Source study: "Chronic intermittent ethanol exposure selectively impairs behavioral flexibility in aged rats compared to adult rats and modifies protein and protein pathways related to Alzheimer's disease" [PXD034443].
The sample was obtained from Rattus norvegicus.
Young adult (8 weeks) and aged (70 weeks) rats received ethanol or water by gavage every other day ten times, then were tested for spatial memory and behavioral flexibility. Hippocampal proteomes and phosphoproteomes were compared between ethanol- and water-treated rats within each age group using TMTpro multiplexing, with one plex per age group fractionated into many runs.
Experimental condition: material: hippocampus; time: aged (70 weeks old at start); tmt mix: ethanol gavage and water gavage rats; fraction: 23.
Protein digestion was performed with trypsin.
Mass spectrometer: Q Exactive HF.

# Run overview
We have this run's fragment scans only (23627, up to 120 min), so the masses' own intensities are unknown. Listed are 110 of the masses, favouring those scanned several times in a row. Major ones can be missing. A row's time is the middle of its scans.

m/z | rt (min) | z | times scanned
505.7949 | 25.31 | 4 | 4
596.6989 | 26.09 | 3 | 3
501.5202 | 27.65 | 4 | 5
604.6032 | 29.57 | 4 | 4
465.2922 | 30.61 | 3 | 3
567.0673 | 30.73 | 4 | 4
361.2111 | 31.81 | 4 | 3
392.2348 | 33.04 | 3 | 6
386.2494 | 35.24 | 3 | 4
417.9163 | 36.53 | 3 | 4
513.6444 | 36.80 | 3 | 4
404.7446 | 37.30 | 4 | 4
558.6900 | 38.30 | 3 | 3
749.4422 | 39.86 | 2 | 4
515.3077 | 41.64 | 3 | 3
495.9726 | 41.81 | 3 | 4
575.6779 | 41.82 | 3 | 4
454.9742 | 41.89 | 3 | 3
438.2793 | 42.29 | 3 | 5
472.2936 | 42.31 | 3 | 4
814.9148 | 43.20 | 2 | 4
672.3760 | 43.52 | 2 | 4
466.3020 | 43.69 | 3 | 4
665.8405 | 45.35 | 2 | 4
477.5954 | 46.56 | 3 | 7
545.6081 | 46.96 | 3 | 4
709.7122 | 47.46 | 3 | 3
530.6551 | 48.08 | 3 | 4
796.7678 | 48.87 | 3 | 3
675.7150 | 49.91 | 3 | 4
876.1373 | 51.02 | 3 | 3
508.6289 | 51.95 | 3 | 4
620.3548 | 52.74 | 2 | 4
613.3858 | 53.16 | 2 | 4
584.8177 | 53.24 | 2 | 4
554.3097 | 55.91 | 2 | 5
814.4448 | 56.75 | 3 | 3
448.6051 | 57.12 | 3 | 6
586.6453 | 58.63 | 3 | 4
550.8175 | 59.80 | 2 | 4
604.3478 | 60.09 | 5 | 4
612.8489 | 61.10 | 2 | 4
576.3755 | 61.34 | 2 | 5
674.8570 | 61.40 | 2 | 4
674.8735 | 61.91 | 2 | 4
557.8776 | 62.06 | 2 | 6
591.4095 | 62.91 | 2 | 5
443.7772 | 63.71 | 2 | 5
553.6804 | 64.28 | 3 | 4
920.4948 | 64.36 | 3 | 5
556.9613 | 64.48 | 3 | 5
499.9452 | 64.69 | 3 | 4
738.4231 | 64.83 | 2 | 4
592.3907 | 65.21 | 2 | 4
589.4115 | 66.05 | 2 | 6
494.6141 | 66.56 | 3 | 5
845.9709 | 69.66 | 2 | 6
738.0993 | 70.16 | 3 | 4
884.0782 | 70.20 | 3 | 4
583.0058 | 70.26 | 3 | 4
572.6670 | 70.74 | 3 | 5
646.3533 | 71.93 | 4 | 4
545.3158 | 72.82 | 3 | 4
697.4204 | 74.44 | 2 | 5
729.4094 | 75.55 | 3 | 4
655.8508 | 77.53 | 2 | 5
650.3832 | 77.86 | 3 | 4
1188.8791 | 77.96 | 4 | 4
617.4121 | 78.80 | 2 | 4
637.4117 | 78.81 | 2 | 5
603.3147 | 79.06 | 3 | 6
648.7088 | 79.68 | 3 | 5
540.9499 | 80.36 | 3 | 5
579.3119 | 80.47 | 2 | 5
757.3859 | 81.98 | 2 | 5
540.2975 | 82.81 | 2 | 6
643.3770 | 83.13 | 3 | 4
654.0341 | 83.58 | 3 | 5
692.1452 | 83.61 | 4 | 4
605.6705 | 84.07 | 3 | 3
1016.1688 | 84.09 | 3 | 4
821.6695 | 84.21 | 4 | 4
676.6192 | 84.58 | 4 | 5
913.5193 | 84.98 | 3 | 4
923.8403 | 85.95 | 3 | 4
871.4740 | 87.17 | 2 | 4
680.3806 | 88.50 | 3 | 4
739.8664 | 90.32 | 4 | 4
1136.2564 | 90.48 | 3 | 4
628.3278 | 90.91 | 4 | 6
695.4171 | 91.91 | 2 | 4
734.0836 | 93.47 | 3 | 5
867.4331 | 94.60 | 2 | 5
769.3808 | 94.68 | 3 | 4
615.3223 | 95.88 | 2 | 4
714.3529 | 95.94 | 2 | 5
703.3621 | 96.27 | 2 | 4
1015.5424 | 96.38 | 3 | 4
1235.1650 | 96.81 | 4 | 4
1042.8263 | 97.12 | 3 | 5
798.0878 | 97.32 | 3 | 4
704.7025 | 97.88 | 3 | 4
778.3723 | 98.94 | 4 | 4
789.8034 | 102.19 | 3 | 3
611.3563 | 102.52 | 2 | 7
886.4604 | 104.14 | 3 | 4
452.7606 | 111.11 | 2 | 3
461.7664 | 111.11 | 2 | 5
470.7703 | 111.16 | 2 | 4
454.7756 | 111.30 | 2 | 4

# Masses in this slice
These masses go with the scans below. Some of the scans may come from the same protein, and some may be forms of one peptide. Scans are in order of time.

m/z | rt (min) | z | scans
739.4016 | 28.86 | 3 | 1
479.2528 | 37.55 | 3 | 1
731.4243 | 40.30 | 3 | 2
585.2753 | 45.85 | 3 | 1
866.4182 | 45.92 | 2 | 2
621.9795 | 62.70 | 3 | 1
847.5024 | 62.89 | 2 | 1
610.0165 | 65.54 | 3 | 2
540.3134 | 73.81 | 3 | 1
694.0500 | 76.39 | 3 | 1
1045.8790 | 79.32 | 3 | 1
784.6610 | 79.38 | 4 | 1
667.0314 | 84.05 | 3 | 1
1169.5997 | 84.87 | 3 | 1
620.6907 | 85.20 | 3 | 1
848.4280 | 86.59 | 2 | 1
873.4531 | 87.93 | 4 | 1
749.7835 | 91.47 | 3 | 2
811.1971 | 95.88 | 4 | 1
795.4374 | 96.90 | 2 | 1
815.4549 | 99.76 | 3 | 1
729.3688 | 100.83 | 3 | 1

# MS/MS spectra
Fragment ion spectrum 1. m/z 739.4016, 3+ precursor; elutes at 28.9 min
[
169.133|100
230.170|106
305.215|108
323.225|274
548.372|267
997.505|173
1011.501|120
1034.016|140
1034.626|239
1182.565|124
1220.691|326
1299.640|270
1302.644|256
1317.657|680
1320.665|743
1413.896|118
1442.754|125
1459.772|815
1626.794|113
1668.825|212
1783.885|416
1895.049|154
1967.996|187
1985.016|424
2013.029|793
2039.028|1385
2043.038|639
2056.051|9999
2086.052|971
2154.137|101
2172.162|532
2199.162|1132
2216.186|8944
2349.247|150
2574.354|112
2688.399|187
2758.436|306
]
Peptide: not identified

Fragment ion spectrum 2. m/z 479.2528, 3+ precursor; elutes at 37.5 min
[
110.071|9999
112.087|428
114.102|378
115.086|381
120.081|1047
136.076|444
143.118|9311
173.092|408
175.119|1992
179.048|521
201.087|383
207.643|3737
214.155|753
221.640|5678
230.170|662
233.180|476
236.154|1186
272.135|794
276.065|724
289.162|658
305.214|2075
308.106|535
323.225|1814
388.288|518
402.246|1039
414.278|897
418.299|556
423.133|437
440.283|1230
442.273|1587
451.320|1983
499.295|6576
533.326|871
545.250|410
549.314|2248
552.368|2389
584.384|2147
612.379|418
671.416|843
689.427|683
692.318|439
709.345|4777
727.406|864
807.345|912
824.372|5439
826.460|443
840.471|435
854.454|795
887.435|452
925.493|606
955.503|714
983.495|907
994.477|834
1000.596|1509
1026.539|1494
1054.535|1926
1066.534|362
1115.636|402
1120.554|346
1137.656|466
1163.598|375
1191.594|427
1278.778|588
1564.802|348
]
Peptide: (tmtpro)-HGIN(deam)C(cam)FINR (prob. 0.99)
Source protein: T-complex protein 1 subunit beta (Cct2, Q5XIM9)
Ion assignments: imm. H at 110.071, imm. R-NH3 at 112.087, imm. F at 120.081, y(1) at 175.119, b(1) 2+ at 221.640, y(2)-NH3 at 272.135, int. N(deam)C(cam) at 276.065, y(2) at 289.162, intact tag at 305.214, int. C(cam)F at 308.106, y(3) at 402.246, a(1) at 414.278, int. N(deam)C(cam)F at 423.133, b(1) at 442.273, b(2) at 499.295, y(4) at 549.314, a(3) at 584.384, b(3) at 612.379, y(5)-NH3 at 692.318, y(5) at 709.345, b(4) at 727.406, y(6)-NH3 at 807.345, y(6) at 824.372, b(5) at 887.435, y(8) at 994.477

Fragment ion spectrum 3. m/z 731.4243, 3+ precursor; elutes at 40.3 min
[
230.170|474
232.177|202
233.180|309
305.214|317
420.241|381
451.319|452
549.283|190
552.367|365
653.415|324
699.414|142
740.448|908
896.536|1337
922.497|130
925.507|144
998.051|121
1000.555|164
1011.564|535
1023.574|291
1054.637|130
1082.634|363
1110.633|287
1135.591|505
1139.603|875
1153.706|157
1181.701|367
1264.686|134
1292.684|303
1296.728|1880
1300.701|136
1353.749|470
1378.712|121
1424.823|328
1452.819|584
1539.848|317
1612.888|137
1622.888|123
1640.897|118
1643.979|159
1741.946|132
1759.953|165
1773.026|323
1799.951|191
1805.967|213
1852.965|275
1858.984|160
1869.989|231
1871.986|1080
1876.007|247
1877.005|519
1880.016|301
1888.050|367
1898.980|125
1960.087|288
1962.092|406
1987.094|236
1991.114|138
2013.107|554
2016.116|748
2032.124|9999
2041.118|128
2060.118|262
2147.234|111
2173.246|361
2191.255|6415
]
Peptide: (tmtpro)-DETK(tmtpro)VDGVSTTK(tmtpro) (prob. 0.99)
Source protein: Eukaryotic translation initiation factor 4B (Eif4b, Q5RKG9)
Ion assignments: intact tag at 305.214, b(1) at 420.241, y(1) at 451.319, b(2) at 549.283, y(2) at 552.367, y(3) at 653.415, y(4) at 740.448, y(6) at 896.536, y(7) at 1011.564, a(4) at 1054.637, b(4) at 1082.634, y(8) at 1110.633, a(5) at 1153.706, b(5) at 1181.701, b(6) at 1296.728, b(7) at 1353.749, a(8) at 1424.823, b(8) at 1452.819, b(9) at 1539.848, b(10)-H2O at 1622.888, b(10) at 1640.897, y(10) at 1643.979, b(11) at 1741.946, y(11) at 1773.026

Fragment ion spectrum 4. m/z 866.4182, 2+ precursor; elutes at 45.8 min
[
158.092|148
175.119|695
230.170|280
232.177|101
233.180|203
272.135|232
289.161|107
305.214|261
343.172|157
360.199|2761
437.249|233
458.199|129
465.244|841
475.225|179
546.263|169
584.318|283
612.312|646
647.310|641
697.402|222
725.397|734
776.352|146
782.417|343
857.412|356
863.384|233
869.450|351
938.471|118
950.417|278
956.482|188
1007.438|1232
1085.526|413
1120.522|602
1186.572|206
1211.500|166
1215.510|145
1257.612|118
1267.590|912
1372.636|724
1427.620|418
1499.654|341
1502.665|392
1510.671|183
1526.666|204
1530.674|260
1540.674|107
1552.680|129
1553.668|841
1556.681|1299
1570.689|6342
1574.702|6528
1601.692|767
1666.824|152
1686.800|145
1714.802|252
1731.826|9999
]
Peptide: (tmtpro)-C(cam)FLGSSETADANR (prob. 0.99)
Source protein: Neurobeachin (Nbea, A0A8I6AB61)
Ion assignments: y(1)-NH3 at 158.092, y(1) at 175.119, y(2)-NH3 at 272.135, y(2) at 289.161, intact tag at 305.214, y(3)-NH3 at 343.172, y(3) at 360.199, a(1) at 437.249, y(4)-NH3 at 458.199, b(1) at 465.244, y(4) at 475.225, y(5) at 546.263, a(2) at 584.318, b(2) at 612.312, y(6) at 647.310, a(3) at 697.402, b(3) at 725.397, y(7) at 776.352, b(4) at 782.417, parent-H2O 2+ at 857.412, y(8) at 863.384, b(5) at 869.450, b(6)-H2O at 938.471, y(9) at 950.417, b(6) at 956.482, y(10) at 1007.438, b(7) at 1085.526, y(11) at 1120.522, b(8) at 1186.572, b(9) at 1257.612, y(12) at 1267.590, b(10) at 1372.636, parent at 1731.826

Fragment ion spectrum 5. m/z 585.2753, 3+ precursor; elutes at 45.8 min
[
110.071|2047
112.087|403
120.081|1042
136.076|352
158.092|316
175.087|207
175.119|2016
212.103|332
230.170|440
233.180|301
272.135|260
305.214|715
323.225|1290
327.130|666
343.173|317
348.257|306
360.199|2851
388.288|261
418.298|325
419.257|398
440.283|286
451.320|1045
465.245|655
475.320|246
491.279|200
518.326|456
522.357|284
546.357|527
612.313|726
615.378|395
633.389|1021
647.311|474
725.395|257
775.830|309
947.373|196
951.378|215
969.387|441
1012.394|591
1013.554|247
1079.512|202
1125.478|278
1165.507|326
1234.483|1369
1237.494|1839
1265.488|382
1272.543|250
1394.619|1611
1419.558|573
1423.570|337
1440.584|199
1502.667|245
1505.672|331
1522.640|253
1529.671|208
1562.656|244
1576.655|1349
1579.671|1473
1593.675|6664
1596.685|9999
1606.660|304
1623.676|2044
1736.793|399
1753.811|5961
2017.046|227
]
Against scan 4, the neutral mass is about 21.98 Da heavier. The peaks in common include that scan's b(1), b(2), b(3), y(1), y(3) and y(6). Shifted by that mass: scan 4's b(10) to 1394.619.
Peptide: (tmtpro)-C(cam)FLGSSETADANR plus a sodium ion in place of a proton (+21.982 Da), site not determined (prob. 0.90)
Source protein: Neurobeachin (Nbea, A0A8I6AB61)
Ion assignments: imm. R-NH3 at 112.087, imm. F at 120.081, y(1)-NH3 at 158.092, y(1) at 175.119, y(2)-NH3 at 272.135, intact tag at 305.214, y(3)-NH3 at 343.173, y(3) at 360.199, b(1) at 465.245, b(2) at 612.313, y(6) at 647.311, b(3) at 725.395, y(10)-NH3 at 1012.394, y(11)-NH3 at 1125.478, y(12)-NH3 at 1272.543, b(10) at 1394.619, parent at 1753.811

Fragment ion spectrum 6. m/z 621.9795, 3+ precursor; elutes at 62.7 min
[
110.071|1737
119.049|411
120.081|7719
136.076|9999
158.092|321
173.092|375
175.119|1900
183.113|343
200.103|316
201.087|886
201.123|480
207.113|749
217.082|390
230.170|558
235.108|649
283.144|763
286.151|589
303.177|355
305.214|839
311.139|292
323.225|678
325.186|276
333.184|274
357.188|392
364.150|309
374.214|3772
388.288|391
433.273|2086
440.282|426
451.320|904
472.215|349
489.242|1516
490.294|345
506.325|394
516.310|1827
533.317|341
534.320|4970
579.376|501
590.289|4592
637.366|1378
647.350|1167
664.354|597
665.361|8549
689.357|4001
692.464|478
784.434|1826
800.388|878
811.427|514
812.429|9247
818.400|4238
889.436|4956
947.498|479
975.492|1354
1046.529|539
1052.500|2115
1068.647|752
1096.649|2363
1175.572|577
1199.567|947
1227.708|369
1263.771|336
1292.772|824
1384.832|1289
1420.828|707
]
Peptide: (tmtpro)-QTMFYAEVTDAQR (prob. 0.99)
Source protein: Uridine diphosphate glucose pyrophosphatase NUDT14 (Nudt14, D4A1D4)
Ion assignments: imm. F at 120.081, imm. Y at 136.076, y(1)-NH3 at 158.092, int. AE-CO at 173.092, y(1) at 175.119, int. VT-H2O at 183.113, int. AQ at 200.103, int. AE at 201.087, int. VT at 201.123, int. YA-CO at 207.113, int. TD at 217.082, int. YA at 235.108, int. FY-CO at 283.144, y(2)-NH3 at 286.151, y(2) at 303.177, intact tag at 305.214, int. FY at 311.139, y(3)-NH3 at 357.188, int. YAE at 364.150, y(3) at 374.214, b(1) at 433.273, y(4)-NH3 at 472.215, y(4) at 489.242, a(2) at 506.325, b(2)-H2O at 516.310, b(2) at 534.320, y(5) at 590.289, a(3) at 637.366, b(3)-H2O at 647.350, b(3) at 665.361, y(6) at 689.357, a(4) at 784.434, y(7)-H2O at 800.388, b(4) at 812.429, y(7) at 818.400, y(8) at 889.436, a(5) at 947.498, b(5) at 975.492, b(6) at 1046.529, y(9) at 1052.500, b(7) at 1175.572, y(10) at 1199.567

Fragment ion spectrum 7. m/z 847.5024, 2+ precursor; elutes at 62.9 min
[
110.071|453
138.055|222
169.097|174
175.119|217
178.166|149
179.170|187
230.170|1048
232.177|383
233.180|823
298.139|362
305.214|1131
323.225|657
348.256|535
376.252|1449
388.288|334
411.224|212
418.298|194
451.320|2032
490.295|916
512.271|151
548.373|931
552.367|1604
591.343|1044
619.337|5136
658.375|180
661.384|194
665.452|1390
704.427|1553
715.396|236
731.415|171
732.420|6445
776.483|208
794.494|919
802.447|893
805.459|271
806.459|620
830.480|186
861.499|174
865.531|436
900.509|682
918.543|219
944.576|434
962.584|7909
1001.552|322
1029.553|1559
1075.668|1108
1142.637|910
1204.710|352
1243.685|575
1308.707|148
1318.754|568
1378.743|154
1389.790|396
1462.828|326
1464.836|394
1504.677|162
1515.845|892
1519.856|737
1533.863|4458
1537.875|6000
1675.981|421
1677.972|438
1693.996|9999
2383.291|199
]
Peptide: (tmtpro)-ANELPAELTK(tmtpro) (prob. 0.99)
Source protein: Ankyrin repeat domain 29 (Ankrd29, A0A8I6A693)
Ion assignments: int. PA at 169.097, int. PAE at 298.139, intact tag at 305.214, a(1) at 348.256, b(1) at 376.252, int. ELPA at 411.224, y(1) at 451.320, b(2) at 490.295, int. PAELT at 512.271, y(2) at 552.367, a(3) at 591.343, b(3) at 619.337, y(3) at 665.452, a(4) at 704.427, b(4)-NH3 at 715.396, b(4) at 732.420, y(4)-H2O at 776.483, y(4) at 794.494, y(5) at 865.531, b(6) at 900.509, y(6)-H2O at 944.576, y(6) at 962.584, a(7) at 1001.552, b(7) at 1029.553, y(7) at 1075.668, b(8) at 1142.637, y(8) at 1204.710, b(9) at 1243.685, y(9) at 1318.754, parent at 1693.996

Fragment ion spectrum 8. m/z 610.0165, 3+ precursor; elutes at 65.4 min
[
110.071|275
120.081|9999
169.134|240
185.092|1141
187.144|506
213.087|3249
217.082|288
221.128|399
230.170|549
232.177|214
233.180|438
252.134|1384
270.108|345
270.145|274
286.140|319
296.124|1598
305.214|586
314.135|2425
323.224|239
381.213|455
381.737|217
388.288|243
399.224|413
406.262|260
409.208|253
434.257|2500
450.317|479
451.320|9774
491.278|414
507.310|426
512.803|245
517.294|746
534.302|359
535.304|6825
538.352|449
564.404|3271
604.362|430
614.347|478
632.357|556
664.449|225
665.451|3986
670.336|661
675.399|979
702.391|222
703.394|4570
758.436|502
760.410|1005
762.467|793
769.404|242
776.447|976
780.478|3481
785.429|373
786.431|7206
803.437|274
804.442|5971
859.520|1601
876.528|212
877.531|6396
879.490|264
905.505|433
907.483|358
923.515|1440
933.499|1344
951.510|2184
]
Peptide: (tmtpro)-ETPATFPDTIK(tmtpro) (prob. 0.99)
Source protein: Neurobeachin (Nbea, A0A8I6AB61)
Ion assignments: imm. F at 120.081, int. PD-CO at 185.092, int. PD at 213.087, int. DT at 217.082, int. TPA-H2O at 252.134, int. TPA at 270.145, int. PDT-H2O at 296.124, intact tag at 305.214, int. PDT at 314.135, y(4)-H2O 2+ at 381.737, a(1) at 406.262, b(1) at 434.257, y(1) at 451.320, a(2) at 507.310, y(6) 2+ at 512.803, b(2)-H2O at 517.294, b(2) at 535.304, y(2) at 564.404, a(3) at 604.362, b(3)-H2O at 614.347, b(3) at 632.357, y(3) at 665.451, a(4) at 675.399, b(4) at 703.394, y(4)-H2O at 762.467, a(5) at 776.447, y(4) at 780.478, b(5)-H2O at 786.431, b(5) at 804.442, y(5)-H2O at 859.520, y(5) at 877.531, a(6) at 923.515, b(6)-H2O at 933.499, b(6) at 951.510

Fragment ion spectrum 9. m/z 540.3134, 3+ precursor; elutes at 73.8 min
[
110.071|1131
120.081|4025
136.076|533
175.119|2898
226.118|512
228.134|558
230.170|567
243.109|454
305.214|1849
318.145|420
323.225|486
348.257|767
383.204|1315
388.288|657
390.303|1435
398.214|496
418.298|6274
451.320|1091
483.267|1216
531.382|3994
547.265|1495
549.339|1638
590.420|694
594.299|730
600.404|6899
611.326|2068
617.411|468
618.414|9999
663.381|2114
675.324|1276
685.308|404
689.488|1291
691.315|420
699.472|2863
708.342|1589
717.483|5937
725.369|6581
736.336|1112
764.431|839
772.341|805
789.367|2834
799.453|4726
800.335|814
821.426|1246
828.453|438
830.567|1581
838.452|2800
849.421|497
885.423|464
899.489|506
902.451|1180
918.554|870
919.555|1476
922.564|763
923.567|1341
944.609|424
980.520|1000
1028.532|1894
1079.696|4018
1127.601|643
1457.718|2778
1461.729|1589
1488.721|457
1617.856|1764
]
Peptide: (tmtpro)-LLSVLNQM(ox)PQR (prob. 0.99)
Source protein: Neurobeachin (Nbea, A0A8I6AB61)
Ion assignments: y(1) at 175.119, int. PQ at 226.118, int. LN at 228.134, int. NQ at 243.109, intact tag at 305.214, y(3)-NH3 at 383.204, a(1) at 390.303, b(1) at 418.298, y(4)-CH4SO at 483.267, b(2) at 531.382, y(4) at 547.265, a(3) at 590.420, b(3)-H2O at 600.404, y(5)-CH4SO at 611.326, b(3) at 618.414, y(5) at 675.324, a(4) at 689.488, b(4)-H2O at 699.472, b(4) at 717.483, y(6)-CH4SO at 725.369, y(6)-NH3 at 772.341, y(6) at 789.367, b(5) at 830.567, y(7)-CH4SO at 838.452, y(7)-NH3 at 885.423, y(7) at 902.451, b(6) at 944.609

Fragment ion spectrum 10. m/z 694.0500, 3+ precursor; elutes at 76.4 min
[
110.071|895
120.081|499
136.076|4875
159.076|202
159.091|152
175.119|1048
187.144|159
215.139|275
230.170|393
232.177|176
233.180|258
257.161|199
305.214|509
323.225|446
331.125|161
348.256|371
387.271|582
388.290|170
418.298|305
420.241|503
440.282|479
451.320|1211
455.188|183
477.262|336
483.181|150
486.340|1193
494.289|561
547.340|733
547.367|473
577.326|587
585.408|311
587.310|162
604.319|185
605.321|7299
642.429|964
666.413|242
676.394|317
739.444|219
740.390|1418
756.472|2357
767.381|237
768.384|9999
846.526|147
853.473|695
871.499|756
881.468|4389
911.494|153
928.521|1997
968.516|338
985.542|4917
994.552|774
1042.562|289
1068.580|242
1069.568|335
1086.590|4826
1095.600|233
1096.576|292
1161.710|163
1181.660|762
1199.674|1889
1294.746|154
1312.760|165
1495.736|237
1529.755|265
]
Peptide: (tmtpro)-DGQYLLTGGDNGVVIVR (prob. 0.99)
Source protein: a variant or close relative of Neurobeachin (Nbea, A0A8I6AB61)
Ion assignments: imm. Y at 136.076, int. TG at 159.076, y(1) at 175.119, int. LT-CO at 187.144, int. LT at 215.139, y(2)-NH3 at 257.161, intact tag at 305.214, int. TGGD at 331.125, y(3) at 387.271, b(1) at 420.241, b(2) at 477.262, y(4) at 486.340, a(3) at 577.326, y(5) at 585.408, b(3)-H2O at 587.310, b(3) at 605.321, y(6) at 642.429, y(7)-NH3 at 739.444, a(4) at 740.390, y(7) at 756.472, b(4) at 768.384, a(5) at 853.473, y(8) at 871.499, b(5) at 881.468, y(9)-NH3 at 911.494, y(9) at 928.521, y(10)-NH3 at 968.516, y(10) at 985.542, b(6) at 994.552, y(11)-H2O at 1068.580, y(11)-NH3 at 1069.568, y(11) at 1086.590, b(7) at 1095.600, y(12)-H2O at 1181.660, y(12) at 1199.674, y(13)-H2O at 1294.746, y(13) at 1312.760, b(12) at 1495.736

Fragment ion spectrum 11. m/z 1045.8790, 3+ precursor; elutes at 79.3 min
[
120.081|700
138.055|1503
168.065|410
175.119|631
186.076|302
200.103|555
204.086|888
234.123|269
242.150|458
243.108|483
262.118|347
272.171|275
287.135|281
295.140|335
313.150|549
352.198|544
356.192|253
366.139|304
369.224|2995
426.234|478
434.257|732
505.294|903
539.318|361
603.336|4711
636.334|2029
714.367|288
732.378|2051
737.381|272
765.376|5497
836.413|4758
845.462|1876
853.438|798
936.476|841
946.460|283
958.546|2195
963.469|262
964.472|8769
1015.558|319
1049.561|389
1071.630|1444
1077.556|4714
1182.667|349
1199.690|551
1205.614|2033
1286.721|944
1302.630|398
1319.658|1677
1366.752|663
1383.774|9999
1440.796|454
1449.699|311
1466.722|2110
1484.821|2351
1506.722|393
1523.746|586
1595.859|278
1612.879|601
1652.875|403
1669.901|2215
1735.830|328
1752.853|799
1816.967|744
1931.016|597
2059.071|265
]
Peptide: (tmtpro)-EAMEAQIQNFGQTPSQLLIEPHPPR (prob. 0.99)
Source protein: Neurobeachin (Nbea, A0A8I6AB61)
Ion assignments: imm. F at 120.081, y(1) at 175.119, int. AQ at 200.103, int. NF-CO at 234.123, int. QI at 242.150, int. QN at 243.108, int. NF at 262.118, y(2) at 272.171, int. GQT at 287.135, int. PSQ-H2O at 295.140, int. PSQ at 313.150, y(3)-NH3 at 352.198, int. IQN at 356.192, y(3) at 369.224, int. PSQL at 426.234, b(1) at 434.257, b(2) at 505.294, int. PSQLL at 539.318, y(5) at 603.336, b(3) at 636.334, y(6)-H2O at 714.367, y(6) at 732.378, a(4) at 737.381, b(4) at 765.376, b(5) at 836.413, y(7) at 845.462, a(6) at 936.476, b(6)-H2O at 946.460, y(8) at 958.546, b(6) at 964.472, a(7) at 1049.561, y(9) at 1071.630, b(7) at 1077.556, y(10)-NH3 at 1182.667, y(10) at 1199.690, b(8) at 1205.614, y(11) at 1286.721, b(9)-NH3 at 1302.630, b(9) at 1319.658, y(12)-NH3 at 1366.752, y(12) at 1383.774, b(10)-NH3 at 1449.699, b(10) at 1466.722, y(13) at 1484.821, b(11)-NH3 at 1506.722, b(11) at 1523.746, y(14)-NH3 at 1595.859, y(14) at 1612.879, y(15)-NH3 at 1652.875, y(15) at 1669.901, b(13)-NH3 at 1735.830, b(13) at 1752.853, y(16) at 1816.967, y(17) at 1931.016, y(18) at 2059.071

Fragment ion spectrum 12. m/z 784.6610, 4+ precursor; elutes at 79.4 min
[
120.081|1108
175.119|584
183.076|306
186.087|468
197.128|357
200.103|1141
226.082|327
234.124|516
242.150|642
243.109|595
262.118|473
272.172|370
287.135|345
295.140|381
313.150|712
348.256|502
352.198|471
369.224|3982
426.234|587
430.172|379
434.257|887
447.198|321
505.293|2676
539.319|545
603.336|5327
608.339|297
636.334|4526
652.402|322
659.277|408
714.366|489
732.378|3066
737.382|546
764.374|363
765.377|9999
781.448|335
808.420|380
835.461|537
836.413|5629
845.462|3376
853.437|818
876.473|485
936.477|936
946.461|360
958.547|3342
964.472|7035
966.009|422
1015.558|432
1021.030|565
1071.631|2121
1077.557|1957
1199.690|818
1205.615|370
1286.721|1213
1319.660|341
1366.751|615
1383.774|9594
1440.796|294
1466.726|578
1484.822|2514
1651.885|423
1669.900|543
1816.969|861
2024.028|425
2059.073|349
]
Same neutral mass as scan 11, in a different charge state and at about the same time. Recurring here: that scan's y(9), y(10), y(11), y(12), y(13), y(15), y(16) and y(18).
Peptide: (tmtpro)-EAMEAQIQNFGQTPSQLLIEPHPPR (prob. 0.99)
Source protein: Neurobeachin (Nbea, A0A8I6AB61)
Ion assignments: imm. F at 120.081, y(1) at 175.119, int. GQ at 186.087, int. AQ at 200.103, int. NF-CO at 234.124, int. QI at 242.150, int. QN at 243.109, int. NF at 262.118, y(2) at 272.172, int. GQT at 287.135, int. PSQ-H2O at 295.140, int. PSQ at 313.150, y(3)-NH3 at 352.198, y(3) at 369.224, int. PSQL at 426.234, b(1) at 434.257, int. QNFG at 447.198, b(2) at 505.293, int. PSQLL at 539.319, y(5) at 603.336, a(3) at 608.339, b(3) at 636.334, int. PSQLLI at 652.402, y(6)-H2O at 714.366, y(6) at 732.378, a(4) at 737.382, b(4) at 765.377, a(5) at 808.420, y(15) 2+ at 835.461, b(5) at 836.413, y(7) at 845.462, a(6) at 936.477, b(6)-H2O at 946.461, y(8) at 958.547, b(6) at 964.472, y(17) 2+ at 966.009, y(18)-H2O 2+ at 1021.030, y(9) at 1071.631, b(7) at 1077.557, y(10) at 1199.690, b(8) at 1205.615, y(11) at 1286.721, b(9) at 1319.660, y(12)-NH3 at 1366.751, y(12) at 1383.774, b(10) at 1466.726, y(13) at 1484.822, y(15)-H2O at 1651.885, y(15) at 1669.900, y(16) at 1816.969, y(18) at 2059.073

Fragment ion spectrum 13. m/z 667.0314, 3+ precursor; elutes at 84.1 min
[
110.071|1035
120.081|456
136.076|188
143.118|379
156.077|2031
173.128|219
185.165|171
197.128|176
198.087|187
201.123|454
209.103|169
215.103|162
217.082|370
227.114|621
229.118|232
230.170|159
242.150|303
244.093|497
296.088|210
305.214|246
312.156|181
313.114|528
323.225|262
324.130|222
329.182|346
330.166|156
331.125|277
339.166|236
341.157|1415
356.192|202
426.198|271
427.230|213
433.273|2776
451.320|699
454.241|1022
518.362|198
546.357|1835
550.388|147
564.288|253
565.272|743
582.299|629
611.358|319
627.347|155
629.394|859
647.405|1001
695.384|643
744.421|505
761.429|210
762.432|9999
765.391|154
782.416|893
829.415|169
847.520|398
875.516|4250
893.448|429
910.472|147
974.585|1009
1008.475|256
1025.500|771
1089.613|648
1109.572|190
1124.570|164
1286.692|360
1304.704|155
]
Peptide: (tmtpro)-QITDLVDQSIQINAH (prob. 0.99)
Source protein: Neurobeachin (Nbea, A0A8I6AB61)
Ion assignments: imm. H at 110.071, y(1) at 156.077, int. SI-CO at 173.128, int. SI at 201.123, y(2)-H2O at 209.103, int. VD at 215.103, int. TD at 217.082, y(2) at 227.114, int. DL at 229.118, int. IQ at 242.150, int. DQ at 244.093, intact tag at 305.214, int. ITD-H2O at 312.156, int. DQS-H2O at 313.114, y(3)-NH3 at 324.130, int. QSI at 329.182, int. ITD at 330.166, int. DQS at 331.125, y(3) at 341.157, int. QIN at 356.192, int. QINA at 427.230, b(1) at 433.273, y(4) at 454.241, a(2) at 518.362, b(2) at 546.357, y(5)-NH3 at 565.272, y(5) at 582.299, b(3)-H2O at 629.394, b(3) at 647.405, y(6) at 695.384, b(4)-H2O at 744.421, b(4) at 762.432, y(7)-NH3 at 765.391, y(7) at 782.416, a(5) at 847.520, b(5) at 875.516, y(8)-NH3 at 893.448, y(8) at 910.472, b(6) at 974.585, y(9)-NH3 at 1008.475, y(9) at 1025.500, b(7) at 1089.613, y(10) at 1124.570, b(9)-H2O at 1286.692, b(9) at 1304.704

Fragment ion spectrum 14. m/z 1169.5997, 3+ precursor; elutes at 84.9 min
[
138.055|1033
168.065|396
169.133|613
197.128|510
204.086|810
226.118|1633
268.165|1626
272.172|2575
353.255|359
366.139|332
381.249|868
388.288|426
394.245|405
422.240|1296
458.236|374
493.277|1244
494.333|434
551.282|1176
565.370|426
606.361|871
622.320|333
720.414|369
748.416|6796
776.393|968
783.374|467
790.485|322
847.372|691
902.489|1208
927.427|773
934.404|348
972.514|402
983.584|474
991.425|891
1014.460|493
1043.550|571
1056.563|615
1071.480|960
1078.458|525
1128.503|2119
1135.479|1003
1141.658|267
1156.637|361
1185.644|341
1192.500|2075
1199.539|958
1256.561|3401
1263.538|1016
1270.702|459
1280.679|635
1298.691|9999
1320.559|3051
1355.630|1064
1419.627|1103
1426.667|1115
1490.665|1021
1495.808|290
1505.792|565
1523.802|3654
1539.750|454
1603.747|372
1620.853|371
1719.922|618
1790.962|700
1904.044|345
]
Peptide: (ac)-ASDK(tmtpro)PGPGLEPQPVALLAVGAGGSGSGGGAM(ox)GEPR (prob. 0.99)
Source protein: Neurobeachin (Nbea, A0A8I6AB61)
Ion assignments: int. PV-CO at 169.133, int. PV at 197.128, int. PQ at 226.118, int. PGL at 268.165, y(2) at 272.172, int. PVAL at 381.249, int. PQPV at 422.240, y(4) at 458.236, int. PQPVA at 493.277, int. PVALL at 494.333, int. PGPGLE at 551.282, int. PVALLA at 565.370, int. PQPVAL at 606.361, int. PGLEPQ at 622.320, b(4) at 748.416, y(9)-CH4SO at 783.374, y(9) at 847.372, b(6) at 902.489, y(11)-CH4SO at 927.427, y(10) at 934.404, y(11) at 991.425, y(12)-CH4SO at 1014.460, b(8) at 1056.563, y(13)-CH4SO at 1071.480, y(12) at 1078.458, y(14)-CH4SO at 1128.503, y(13) at 1135.479, y(14) at 1192.500, y(15)-CH4SO at 1199.539, y(16)-CH4SO at 1256.561, y(15) at 1263.538, a(10) at 1270.702, b(10)-H2O at 1280.679, b(10) at 1298.691, y(16) at 1320.559, y(17)-CH4SO at 1355.630, y(17) at 1419.627, y(18)-CH4SO at 1426.667, y(18) at 1490.665, a(12) at 1495.808, b(12)-H2O at 1505.792, b(12) at 1523.802, y(19)-CH4SO at 1539.750, y(19) at 1603.747, b(13) at 1620.853, b(14) at 1719.922, b(15) at 1790.962, b(16) at 1904.044

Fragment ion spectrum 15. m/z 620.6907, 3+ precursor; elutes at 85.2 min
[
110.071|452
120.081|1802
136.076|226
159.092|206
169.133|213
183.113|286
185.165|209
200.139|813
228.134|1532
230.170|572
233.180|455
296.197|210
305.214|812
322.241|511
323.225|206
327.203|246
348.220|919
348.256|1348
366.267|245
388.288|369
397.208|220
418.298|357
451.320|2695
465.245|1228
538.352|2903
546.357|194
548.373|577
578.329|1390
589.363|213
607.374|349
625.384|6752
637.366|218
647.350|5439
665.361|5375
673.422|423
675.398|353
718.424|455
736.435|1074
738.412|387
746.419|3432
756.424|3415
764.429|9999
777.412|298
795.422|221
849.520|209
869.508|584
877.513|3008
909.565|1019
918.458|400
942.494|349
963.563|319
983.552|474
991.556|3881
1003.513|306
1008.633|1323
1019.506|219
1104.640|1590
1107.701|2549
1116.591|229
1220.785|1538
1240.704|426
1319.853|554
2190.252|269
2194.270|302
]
Peptide: (tmtpro)-C(cam)LSVINLMSSK(tmtpro) (prob. 0.99)
Source protein: Cyclin-dependent kinase 5 activator 1 (Cdk5r1, P61810)
Ion assignments: int. IN-CO at 200.139, int. IN at 228.134, intact tag at 305.214, int. VIN at 327.203, y(1) at 451.320, b(1) at 465.245, y(2) at 538.352, b(2) at 578.329, y(3)-H2O at 607.374, y(3) at 625.384, a(3) at 637.366, b(3)-H2O at 647.350, b(3) at 665.361, a(4) at 736.435, y(4)-H2O at 738.412, b(4)-H2O at 746.419, y(4) at 756.424, b(4) at 764.429, a(5) at 849.520, y(5) at 869.508, b(5) at 877.513, a(6) at 963.563, y(6) at 983.552, b(6) at 991.556, b(7) at 1104.640

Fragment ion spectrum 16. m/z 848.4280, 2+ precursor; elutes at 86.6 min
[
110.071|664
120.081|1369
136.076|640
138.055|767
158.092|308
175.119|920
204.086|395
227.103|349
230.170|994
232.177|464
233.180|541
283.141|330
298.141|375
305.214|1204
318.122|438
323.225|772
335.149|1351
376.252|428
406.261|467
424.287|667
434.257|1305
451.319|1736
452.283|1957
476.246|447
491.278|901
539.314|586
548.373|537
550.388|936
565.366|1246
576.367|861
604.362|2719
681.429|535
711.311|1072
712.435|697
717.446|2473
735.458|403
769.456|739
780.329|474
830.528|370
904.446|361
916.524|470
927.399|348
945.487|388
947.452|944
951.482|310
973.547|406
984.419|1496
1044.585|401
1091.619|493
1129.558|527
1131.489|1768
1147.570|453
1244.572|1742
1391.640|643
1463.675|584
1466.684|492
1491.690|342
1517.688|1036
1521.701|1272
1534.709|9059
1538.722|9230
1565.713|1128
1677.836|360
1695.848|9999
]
Peptide: (tmtpro)-FLFGFGASTEC(cam)R (prob. 0.99)
Source protein: Ankyrin repeat domain 29 (Ankrd29, A0A8I6A693)
Ion assignments: imm. F at 120.081, y(1)-NH3 at 158.092, y(1) at 175.119, intact tag at 305.214, y(2)-NH3 at 318.122, y(2) at 335.149, a(1) at 424.287, b(1) at 452.283, b(2) at 565.366, b(3) at 712.435, b(4) at 769.456, y(7) at 780.329, b(5) at 916.524, y(8) at 927.399, b(6) at 973.547, y(9) at 984.419, b(7) at 1044.585, y(10) at 1131.489, y(11) at 1244.572, parent at 1695.848

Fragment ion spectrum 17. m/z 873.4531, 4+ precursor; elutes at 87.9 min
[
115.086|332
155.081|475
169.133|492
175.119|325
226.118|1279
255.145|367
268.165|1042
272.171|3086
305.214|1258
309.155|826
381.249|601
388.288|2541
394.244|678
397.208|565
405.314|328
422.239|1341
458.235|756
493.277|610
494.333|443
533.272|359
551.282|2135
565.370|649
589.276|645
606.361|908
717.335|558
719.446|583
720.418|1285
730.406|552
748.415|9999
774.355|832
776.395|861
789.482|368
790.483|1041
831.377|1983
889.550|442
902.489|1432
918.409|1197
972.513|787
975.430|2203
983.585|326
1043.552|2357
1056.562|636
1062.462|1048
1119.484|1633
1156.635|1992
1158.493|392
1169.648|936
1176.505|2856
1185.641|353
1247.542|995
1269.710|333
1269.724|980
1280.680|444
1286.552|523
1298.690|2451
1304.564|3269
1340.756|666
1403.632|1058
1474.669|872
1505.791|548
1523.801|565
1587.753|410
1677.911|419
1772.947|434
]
Compared with scan 14, the neutral mass is about 15.99 Da lighter. The peaks in common include that scan's b(4), b(6), b(8), b(10), b(12), y(2) and y(4). Shifted by that mass: that scan's y(9) to 831.377, y(10) to 918.409, y(11) to 975.430, y(12) to 1062.462, y(13) to 1119.484.
Peptide: (ac)-ASDK(tmtpro)PGPGLEPQPVALLAVGAGGSGSGGGAMGEPR (prob. 0.99)
Source protein: Neurobeachin (Nbea, A0A8I6AB61)
Ion assignments: int. PG at 155.081, y(1) at 175.119, int. PQ at 226.118, y(2)-NH3 at 255.145, int. PGL at 268.165, y(2) at 272.171, intact tag at 305.214, int. PGPG at 309.155, int. PVAL at 381.249, int. PGLE at 397.208, int. PQPV at 422.239, y(4) at 458.235, int. PQPVA at 493.277, int. PVALL at 494.333, int. PGPGLE at 551.282, int. PVALLA at 565.370, y(5) at 589.276, int. PQPVAL at 606.361, y(7) at 717.335, a(4) at 720.418, b(4)-H2O at 730.406, b(4) at 748.415, y(8) at 774.355, y(9) at 831.377, b(6) at 902.489, y(10) at 918.409, y(11) at 975.430, b(8) at 1056.562, y(12) at 1062.462, y(13) at 1119.484, y(14)-H2O at 1158.493, b(9) at 1169.648, y(14) at 1176.505, y(15) at 1247.542, b(10)-H2O at 1280.680, y(16)-H2O at 1286.552, b(10) at 1298.690, y(16) at 1304.564, y(17) at 1403.632, y(18) at 1474.669, b(12)-H2O at 1505.791, b(12) at 1523.801, y(19) at 1587.753, b(15)-H2O at 1772.947

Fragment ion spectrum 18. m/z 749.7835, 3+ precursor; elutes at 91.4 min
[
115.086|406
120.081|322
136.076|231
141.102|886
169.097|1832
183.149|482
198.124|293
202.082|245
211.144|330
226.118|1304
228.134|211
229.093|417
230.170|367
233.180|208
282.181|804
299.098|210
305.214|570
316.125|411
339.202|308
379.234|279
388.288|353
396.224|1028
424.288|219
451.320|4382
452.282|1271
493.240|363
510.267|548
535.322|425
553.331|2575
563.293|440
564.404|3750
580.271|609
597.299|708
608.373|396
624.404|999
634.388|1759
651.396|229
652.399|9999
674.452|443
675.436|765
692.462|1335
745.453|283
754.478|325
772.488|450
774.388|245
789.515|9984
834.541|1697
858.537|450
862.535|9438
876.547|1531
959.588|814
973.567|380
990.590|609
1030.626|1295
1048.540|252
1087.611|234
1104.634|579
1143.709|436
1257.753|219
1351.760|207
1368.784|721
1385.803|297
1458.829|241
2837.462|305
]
Peptide: (tmtpro)-FTVPIPALNNSPQLK(tmtpro) (prob. 0.99)
Source protein: Sorting nexin-15 (Snx15, Q4V896)
Ion assignments: imm. F at 120.081, int. PA-CO at 141.102, int. PA at 169.097, int. PI-CO at 183.149, int. PQ-CO at 198.124, int. NS at 202.082, int. PI at 211.144, int. PQ at 226.118, int. LN at 228.134, int. NN at 229.093, int. IPA at 282.181, intact tag at 305.214, int. NNS at 316.125, int. PQL at 339.202, int. PIPA at 379.234, int. PALN at 396.224, a(1) at 424.288, y(1) at 451.320, b(1) at 452.282, int. PALNN at 510.267, b(2)-H2O at 535.322, b(2) at 553.331, y(2) at 564.404, int. PALNNS at 597.299, a(3) at 624.404, b(3)-H2O at 634.388, b(3) at 652.399, y(3)-H2O at 674.452, y(3)-NH3 at 675.436, y(3) at 692.462, y(4)-NH3 at 772.488, y(4) at 789.515, a(5) at 834.541, y(5)-H2O at 858.537, b(5) at 862.535, y(5) at 876.547, b(6) at 959.588, y(6)-NH3 at 973.567, y(6) at 990.590, b(7) at 1030.626, y(7)-NH3 at 1087.611, y(7) at 1104.634, b(8) at 1143.709, b(9) at 1257.753, y(10)-NH3 at 1368.784, y(10) at 1385.803, b(11) at 1458.829

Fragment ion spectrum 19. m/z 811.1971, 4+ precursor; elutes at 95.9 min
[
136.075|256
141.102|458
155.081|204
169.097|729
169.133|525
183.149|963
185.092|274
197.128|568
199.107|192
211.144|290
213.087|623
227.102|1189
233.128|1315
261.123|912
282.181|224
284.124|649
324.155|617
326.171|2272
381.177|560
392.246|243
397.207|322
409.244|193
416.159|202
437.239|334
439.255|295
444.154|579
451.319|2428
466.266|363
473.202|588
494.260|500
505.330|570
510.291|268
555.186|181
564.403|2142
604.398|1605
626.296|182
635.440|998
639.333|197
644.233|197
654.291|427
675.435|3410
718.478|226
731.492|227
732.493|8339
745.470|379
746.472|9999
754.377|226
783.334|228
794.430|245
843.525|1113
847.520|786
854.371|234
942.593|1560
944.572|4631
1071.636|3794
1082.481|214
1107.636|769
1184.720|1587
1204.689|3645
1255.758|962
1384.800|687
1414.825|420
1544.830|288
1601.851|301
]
Peptide: (tmtpro)-SLVAAPVEIAEC(cam)GPEPIPYPDPALK(tmtpro) (prob. 0.99)
Source protein: Neurobeachin (Nbea, A0A8I6AB61)
Ion assignments: imm. Y at 136.075, int. AP-CO at 141.102, int. GP at 155.081, int. AP at 169.097, int. PV-CO at 169.133, int. PI-CO at 183.149, int. PD-CO at 185.092, int. PV at 197.128, int. PE-CO at 199.107, int. PI at 211.144, int. PD at 213.087, int. PE at 227.102, int. PY-CO at 233.128, int. PY at 261.123, int. PAL at 282.181, int. GPE at 284.124, int. PEP at 324.155, int. PVE at 326.171, int. GPEP at 381.177, b(1) at 392.246, int. APVE at 397.207, int. PEPI at 437.239, int. PVEI at 439.255, int. EC(cam)GP at 444.154, y(1) at 451.319, int. PYPD at 473.202, int. PDPAL at 494.260, b(2) at 505.330, int. PVEIA at 510.291, y(2) at 564.403, b(3) at 604.398, y(3) at 635.440, int. PVEIAE at 639.333, b(4) at 675.435, a(5) at 718.478, y(4) at 732.493, b(5) at 746.472, b(6) at 843.525, y(5) at 847.520, b(7) at 942.593, y(6) at 944.572, b(8) at 1071.636, y(7) at 1107.636, b(9) at 1184.720, y(8) at 1204.689, b(10) at 1255.758, b(11) at 1384.800, y(10) at 1414.825, b(12) at 1544.830, b(13) at 1601.851

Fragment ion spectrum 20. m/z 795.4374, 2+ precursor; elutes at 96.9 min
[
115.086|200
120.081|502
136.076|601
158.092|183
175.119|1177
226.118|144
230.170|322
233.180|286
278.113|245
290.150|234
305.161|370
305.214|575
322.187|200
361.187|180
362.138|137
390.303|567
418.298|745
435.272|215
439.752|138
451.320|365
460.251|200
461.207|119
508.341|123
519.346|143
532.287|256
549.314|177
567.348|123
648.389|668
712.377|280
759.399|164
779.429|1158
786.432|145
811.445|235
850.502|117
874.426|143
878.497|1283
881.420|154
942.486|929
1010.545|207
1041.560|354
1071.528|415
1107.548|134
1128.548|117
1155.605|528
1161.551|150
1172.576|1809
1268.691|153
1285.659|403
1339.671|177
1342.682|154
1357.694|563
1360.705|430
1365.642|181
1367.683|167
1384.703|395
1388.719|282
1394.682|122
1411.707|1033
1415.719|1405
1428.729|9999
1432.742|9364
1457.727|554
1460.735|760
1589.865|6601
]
Peptide: (tmtpro)-ITEMVYNIFR (prob. 0.99)
Source protein: Neurobeachin (Nbea, A0A8I6AB61)
Ion assignments: imm. F at 120.081, imm. Y at 136.076, y(1)-NH3 at 158.092, y(1) at 175.119, y(2)-NH3 at 305.161, intact tag at 305.214, y(2) at 322.187, int. TEM at 362.138, a(1) at 390.303, b(1) at 418.298, y(3) at 435.272, int. TEMV at 461.207, b(2) at 519.346, y(4)-NH3 at 532.287, y(4) at 549.314, b(3) at 648.389, y(5) at 712.377, b(4) at 779.429, parent-H2O 2+ at 786.432, y(6) at 811.445, a(5) at 850.502, b(5) at 878.497, y(7) at 942.486, b(6) at 1041.560, y(8) at 1071.528, b(7) at 1155.605, y(9) at 1172.576, b(8) at 1268.691, parent at 1589.865

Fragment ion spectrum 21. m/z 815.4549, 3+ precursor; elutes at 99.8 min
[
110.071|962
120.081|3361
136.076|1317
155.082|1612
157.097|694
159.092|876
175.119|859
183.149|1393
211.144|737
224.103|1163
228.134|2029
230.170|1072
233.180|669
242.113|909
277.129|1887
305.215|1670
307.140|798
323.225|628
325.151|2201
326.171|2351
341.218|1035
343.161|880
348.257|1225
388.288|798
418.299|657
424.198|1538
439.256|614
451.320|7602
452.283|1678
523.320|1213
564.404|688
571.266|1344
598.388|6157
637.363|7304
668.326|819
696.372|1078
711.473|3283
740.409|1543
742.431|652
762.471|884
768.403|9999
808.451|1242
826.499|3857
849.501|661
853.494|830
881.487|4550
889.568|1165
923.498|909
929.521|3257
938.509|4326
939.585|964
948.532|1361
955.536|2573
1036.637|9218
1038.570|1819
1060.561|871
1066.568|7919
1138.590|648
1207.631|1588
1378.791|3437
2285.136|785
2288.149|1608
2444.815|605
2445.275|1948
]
Peptide: (tmtpro)-FANMLGQPGSTPLDLFK(tmtpro) (prob. 0.99)
Source protein: Pre-mRNA processing factor 40 homolog B (Prpf40b, A0ABK0M0G0)
Ion assignments: imm. F at 120.081, int. PG at 155.082, int. PL-CO at 183.149, int. PL at 211.144, int. PGS-H2O at 224.103, int. PGS at 242.113, intact tag at 305.215, int. PLD at 326.171, int. PGST at 343.161, int. PLDL at 439.256, y(1) at 451.320, b(1) at 452.283, b(2) at 523.320, y(2) at 598.388, b(3) at 637.363, y(3) at 711.473, a(4) at 740.409, b(4) at 768.403, y(4) at 826.499, a(5) at 853.494, b(5) at 881.487, b(6) at 938.509, y(5) at 939.585, y(6) at 1036.637, a(7) at 1038.570, b(7) at 1066.568, y(10) at 1378.791

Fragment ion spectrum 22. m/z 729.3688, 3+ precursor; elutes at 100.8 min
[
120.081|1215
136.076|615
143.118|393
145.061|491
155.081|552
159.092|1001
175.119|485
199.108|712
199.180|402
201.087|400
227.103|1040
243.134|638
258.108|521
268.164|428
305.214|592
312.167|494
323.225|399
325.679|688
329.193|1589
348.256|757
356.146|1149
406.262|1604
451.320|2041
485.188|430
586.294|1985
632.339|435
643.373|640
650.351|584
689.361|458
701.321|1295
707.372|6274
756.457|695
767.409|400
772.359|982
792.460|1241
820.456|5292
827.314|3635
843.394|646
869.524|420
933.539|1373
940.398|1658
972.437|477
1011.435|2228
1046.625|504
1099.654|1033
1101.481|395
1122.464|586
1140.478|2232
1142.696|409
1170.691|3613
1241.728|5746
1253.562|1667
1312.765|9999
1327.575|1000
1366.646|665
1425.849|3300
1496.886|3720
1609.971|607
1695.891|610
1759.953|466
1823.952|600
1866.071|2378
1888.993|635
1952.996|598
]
Peptide: no reliable match

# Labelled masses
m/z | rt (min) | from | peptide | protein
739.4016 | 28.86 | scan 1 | unknown | -
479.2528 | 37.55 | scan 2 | (tmtpro)-HGIN(deam)C(cam)FINR | Cct2
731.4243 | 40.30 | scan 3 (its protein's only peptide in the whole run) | (tmtpro)-DETK(tmtpro)VDGVSTTK(tmtpro) | Eif4b (rests on one peptide)
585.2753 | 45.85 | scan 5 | (tmtpro)-C(cam)FLGSSETADANR with a sodium ion in place of a proton (+21.982 Da) (unlocalised) | Nbea
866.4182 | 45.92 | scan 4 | (tmtpro)-C(cam)FLGSSETADANR | Nbea
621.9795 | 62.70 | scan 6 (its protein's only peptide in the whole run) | (tmtpro)-QTMFYAEVTDAQR | Nudt14 (rests on one peptide)
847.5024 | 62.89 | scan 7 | (tmtpro)-ANELPAELTK(tmtpro) | Ankrd29
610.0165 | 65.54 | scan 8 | (tmtpro)-ETPATFPDTIK(tmtpro) | Nbea
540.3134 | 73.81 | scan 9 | (tmtpro)-LLSVLNQM(ox)PQR | Nbea
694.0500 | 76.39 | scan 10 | (tmtpro)-DGQYLLTGGDNGVVIVR | a variant or close relative of Nbea
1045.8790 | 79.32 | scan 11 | (tmtpro)-EAMEAQIQNFGQTPSQLLIEPHPPR | Nbea
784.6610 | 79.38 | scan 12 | (tmtpro)-EAMEAQIQNFGQTPSQLLIEPHPPR | Nbea
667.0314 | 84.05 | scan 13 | (tmtpro)-QITDLVDQSIQINAH | Nbea
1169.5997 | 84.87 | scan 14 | (ac)-ASDK(tmtpro)PGPGLEPQPVALLAVGAGGSGSGGGAM(ox)GEPR | Nbea
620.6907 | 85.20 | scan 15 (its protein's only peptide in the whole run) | (tmtpro)-C(cam)LSVINLMSSK(tmtpro) | Cdk5r1 (rests on one peptide)
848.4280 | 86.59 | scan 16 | (tmtpro)-FLFGFGASTEC(cam)R | Ankrd29
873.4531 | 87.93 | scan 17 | (ac)-ASDK(tmtpro)PGPGLEPQPVALLAVGAGGSGSGGGAMGEPR | Nbea
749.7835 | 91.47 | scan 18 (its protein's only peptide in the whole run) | (tmtpro)-FTVPIPALNNSPQLK(tmtpro) | Snx15 (rests on one peptide)
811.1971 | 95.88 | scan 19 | (tmtpro)-SLVAAPVEIAEC(cam)GPEPIPYPDPALK(tmtpro) | Nbea
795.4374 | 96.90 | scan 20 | (tmtpro)-ITEMVYNIFR | Nbea
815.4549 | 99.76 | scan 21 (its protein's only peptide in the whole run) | (tmtpro)-FANMLGQPGSTPLDLFK(tmtpro) | Prpf40b (rests on one peptide)
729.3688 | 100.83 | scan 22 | unknown | -

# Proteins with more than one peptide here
- Scans 4, 5, 8, 9, 10, 11, 12, 13, 14, 17, 19 and 20: 9 peptides of Neurobeachin (Nbea, A0A8I6AB61) or of its close relatives.
- Scans 7 and 16: 2 peptides of Ankyrin repeat domain 29 (Ankrd29, A0A8I6A693). These scans cover residues 97-108 and 275-284 of its 309 residues.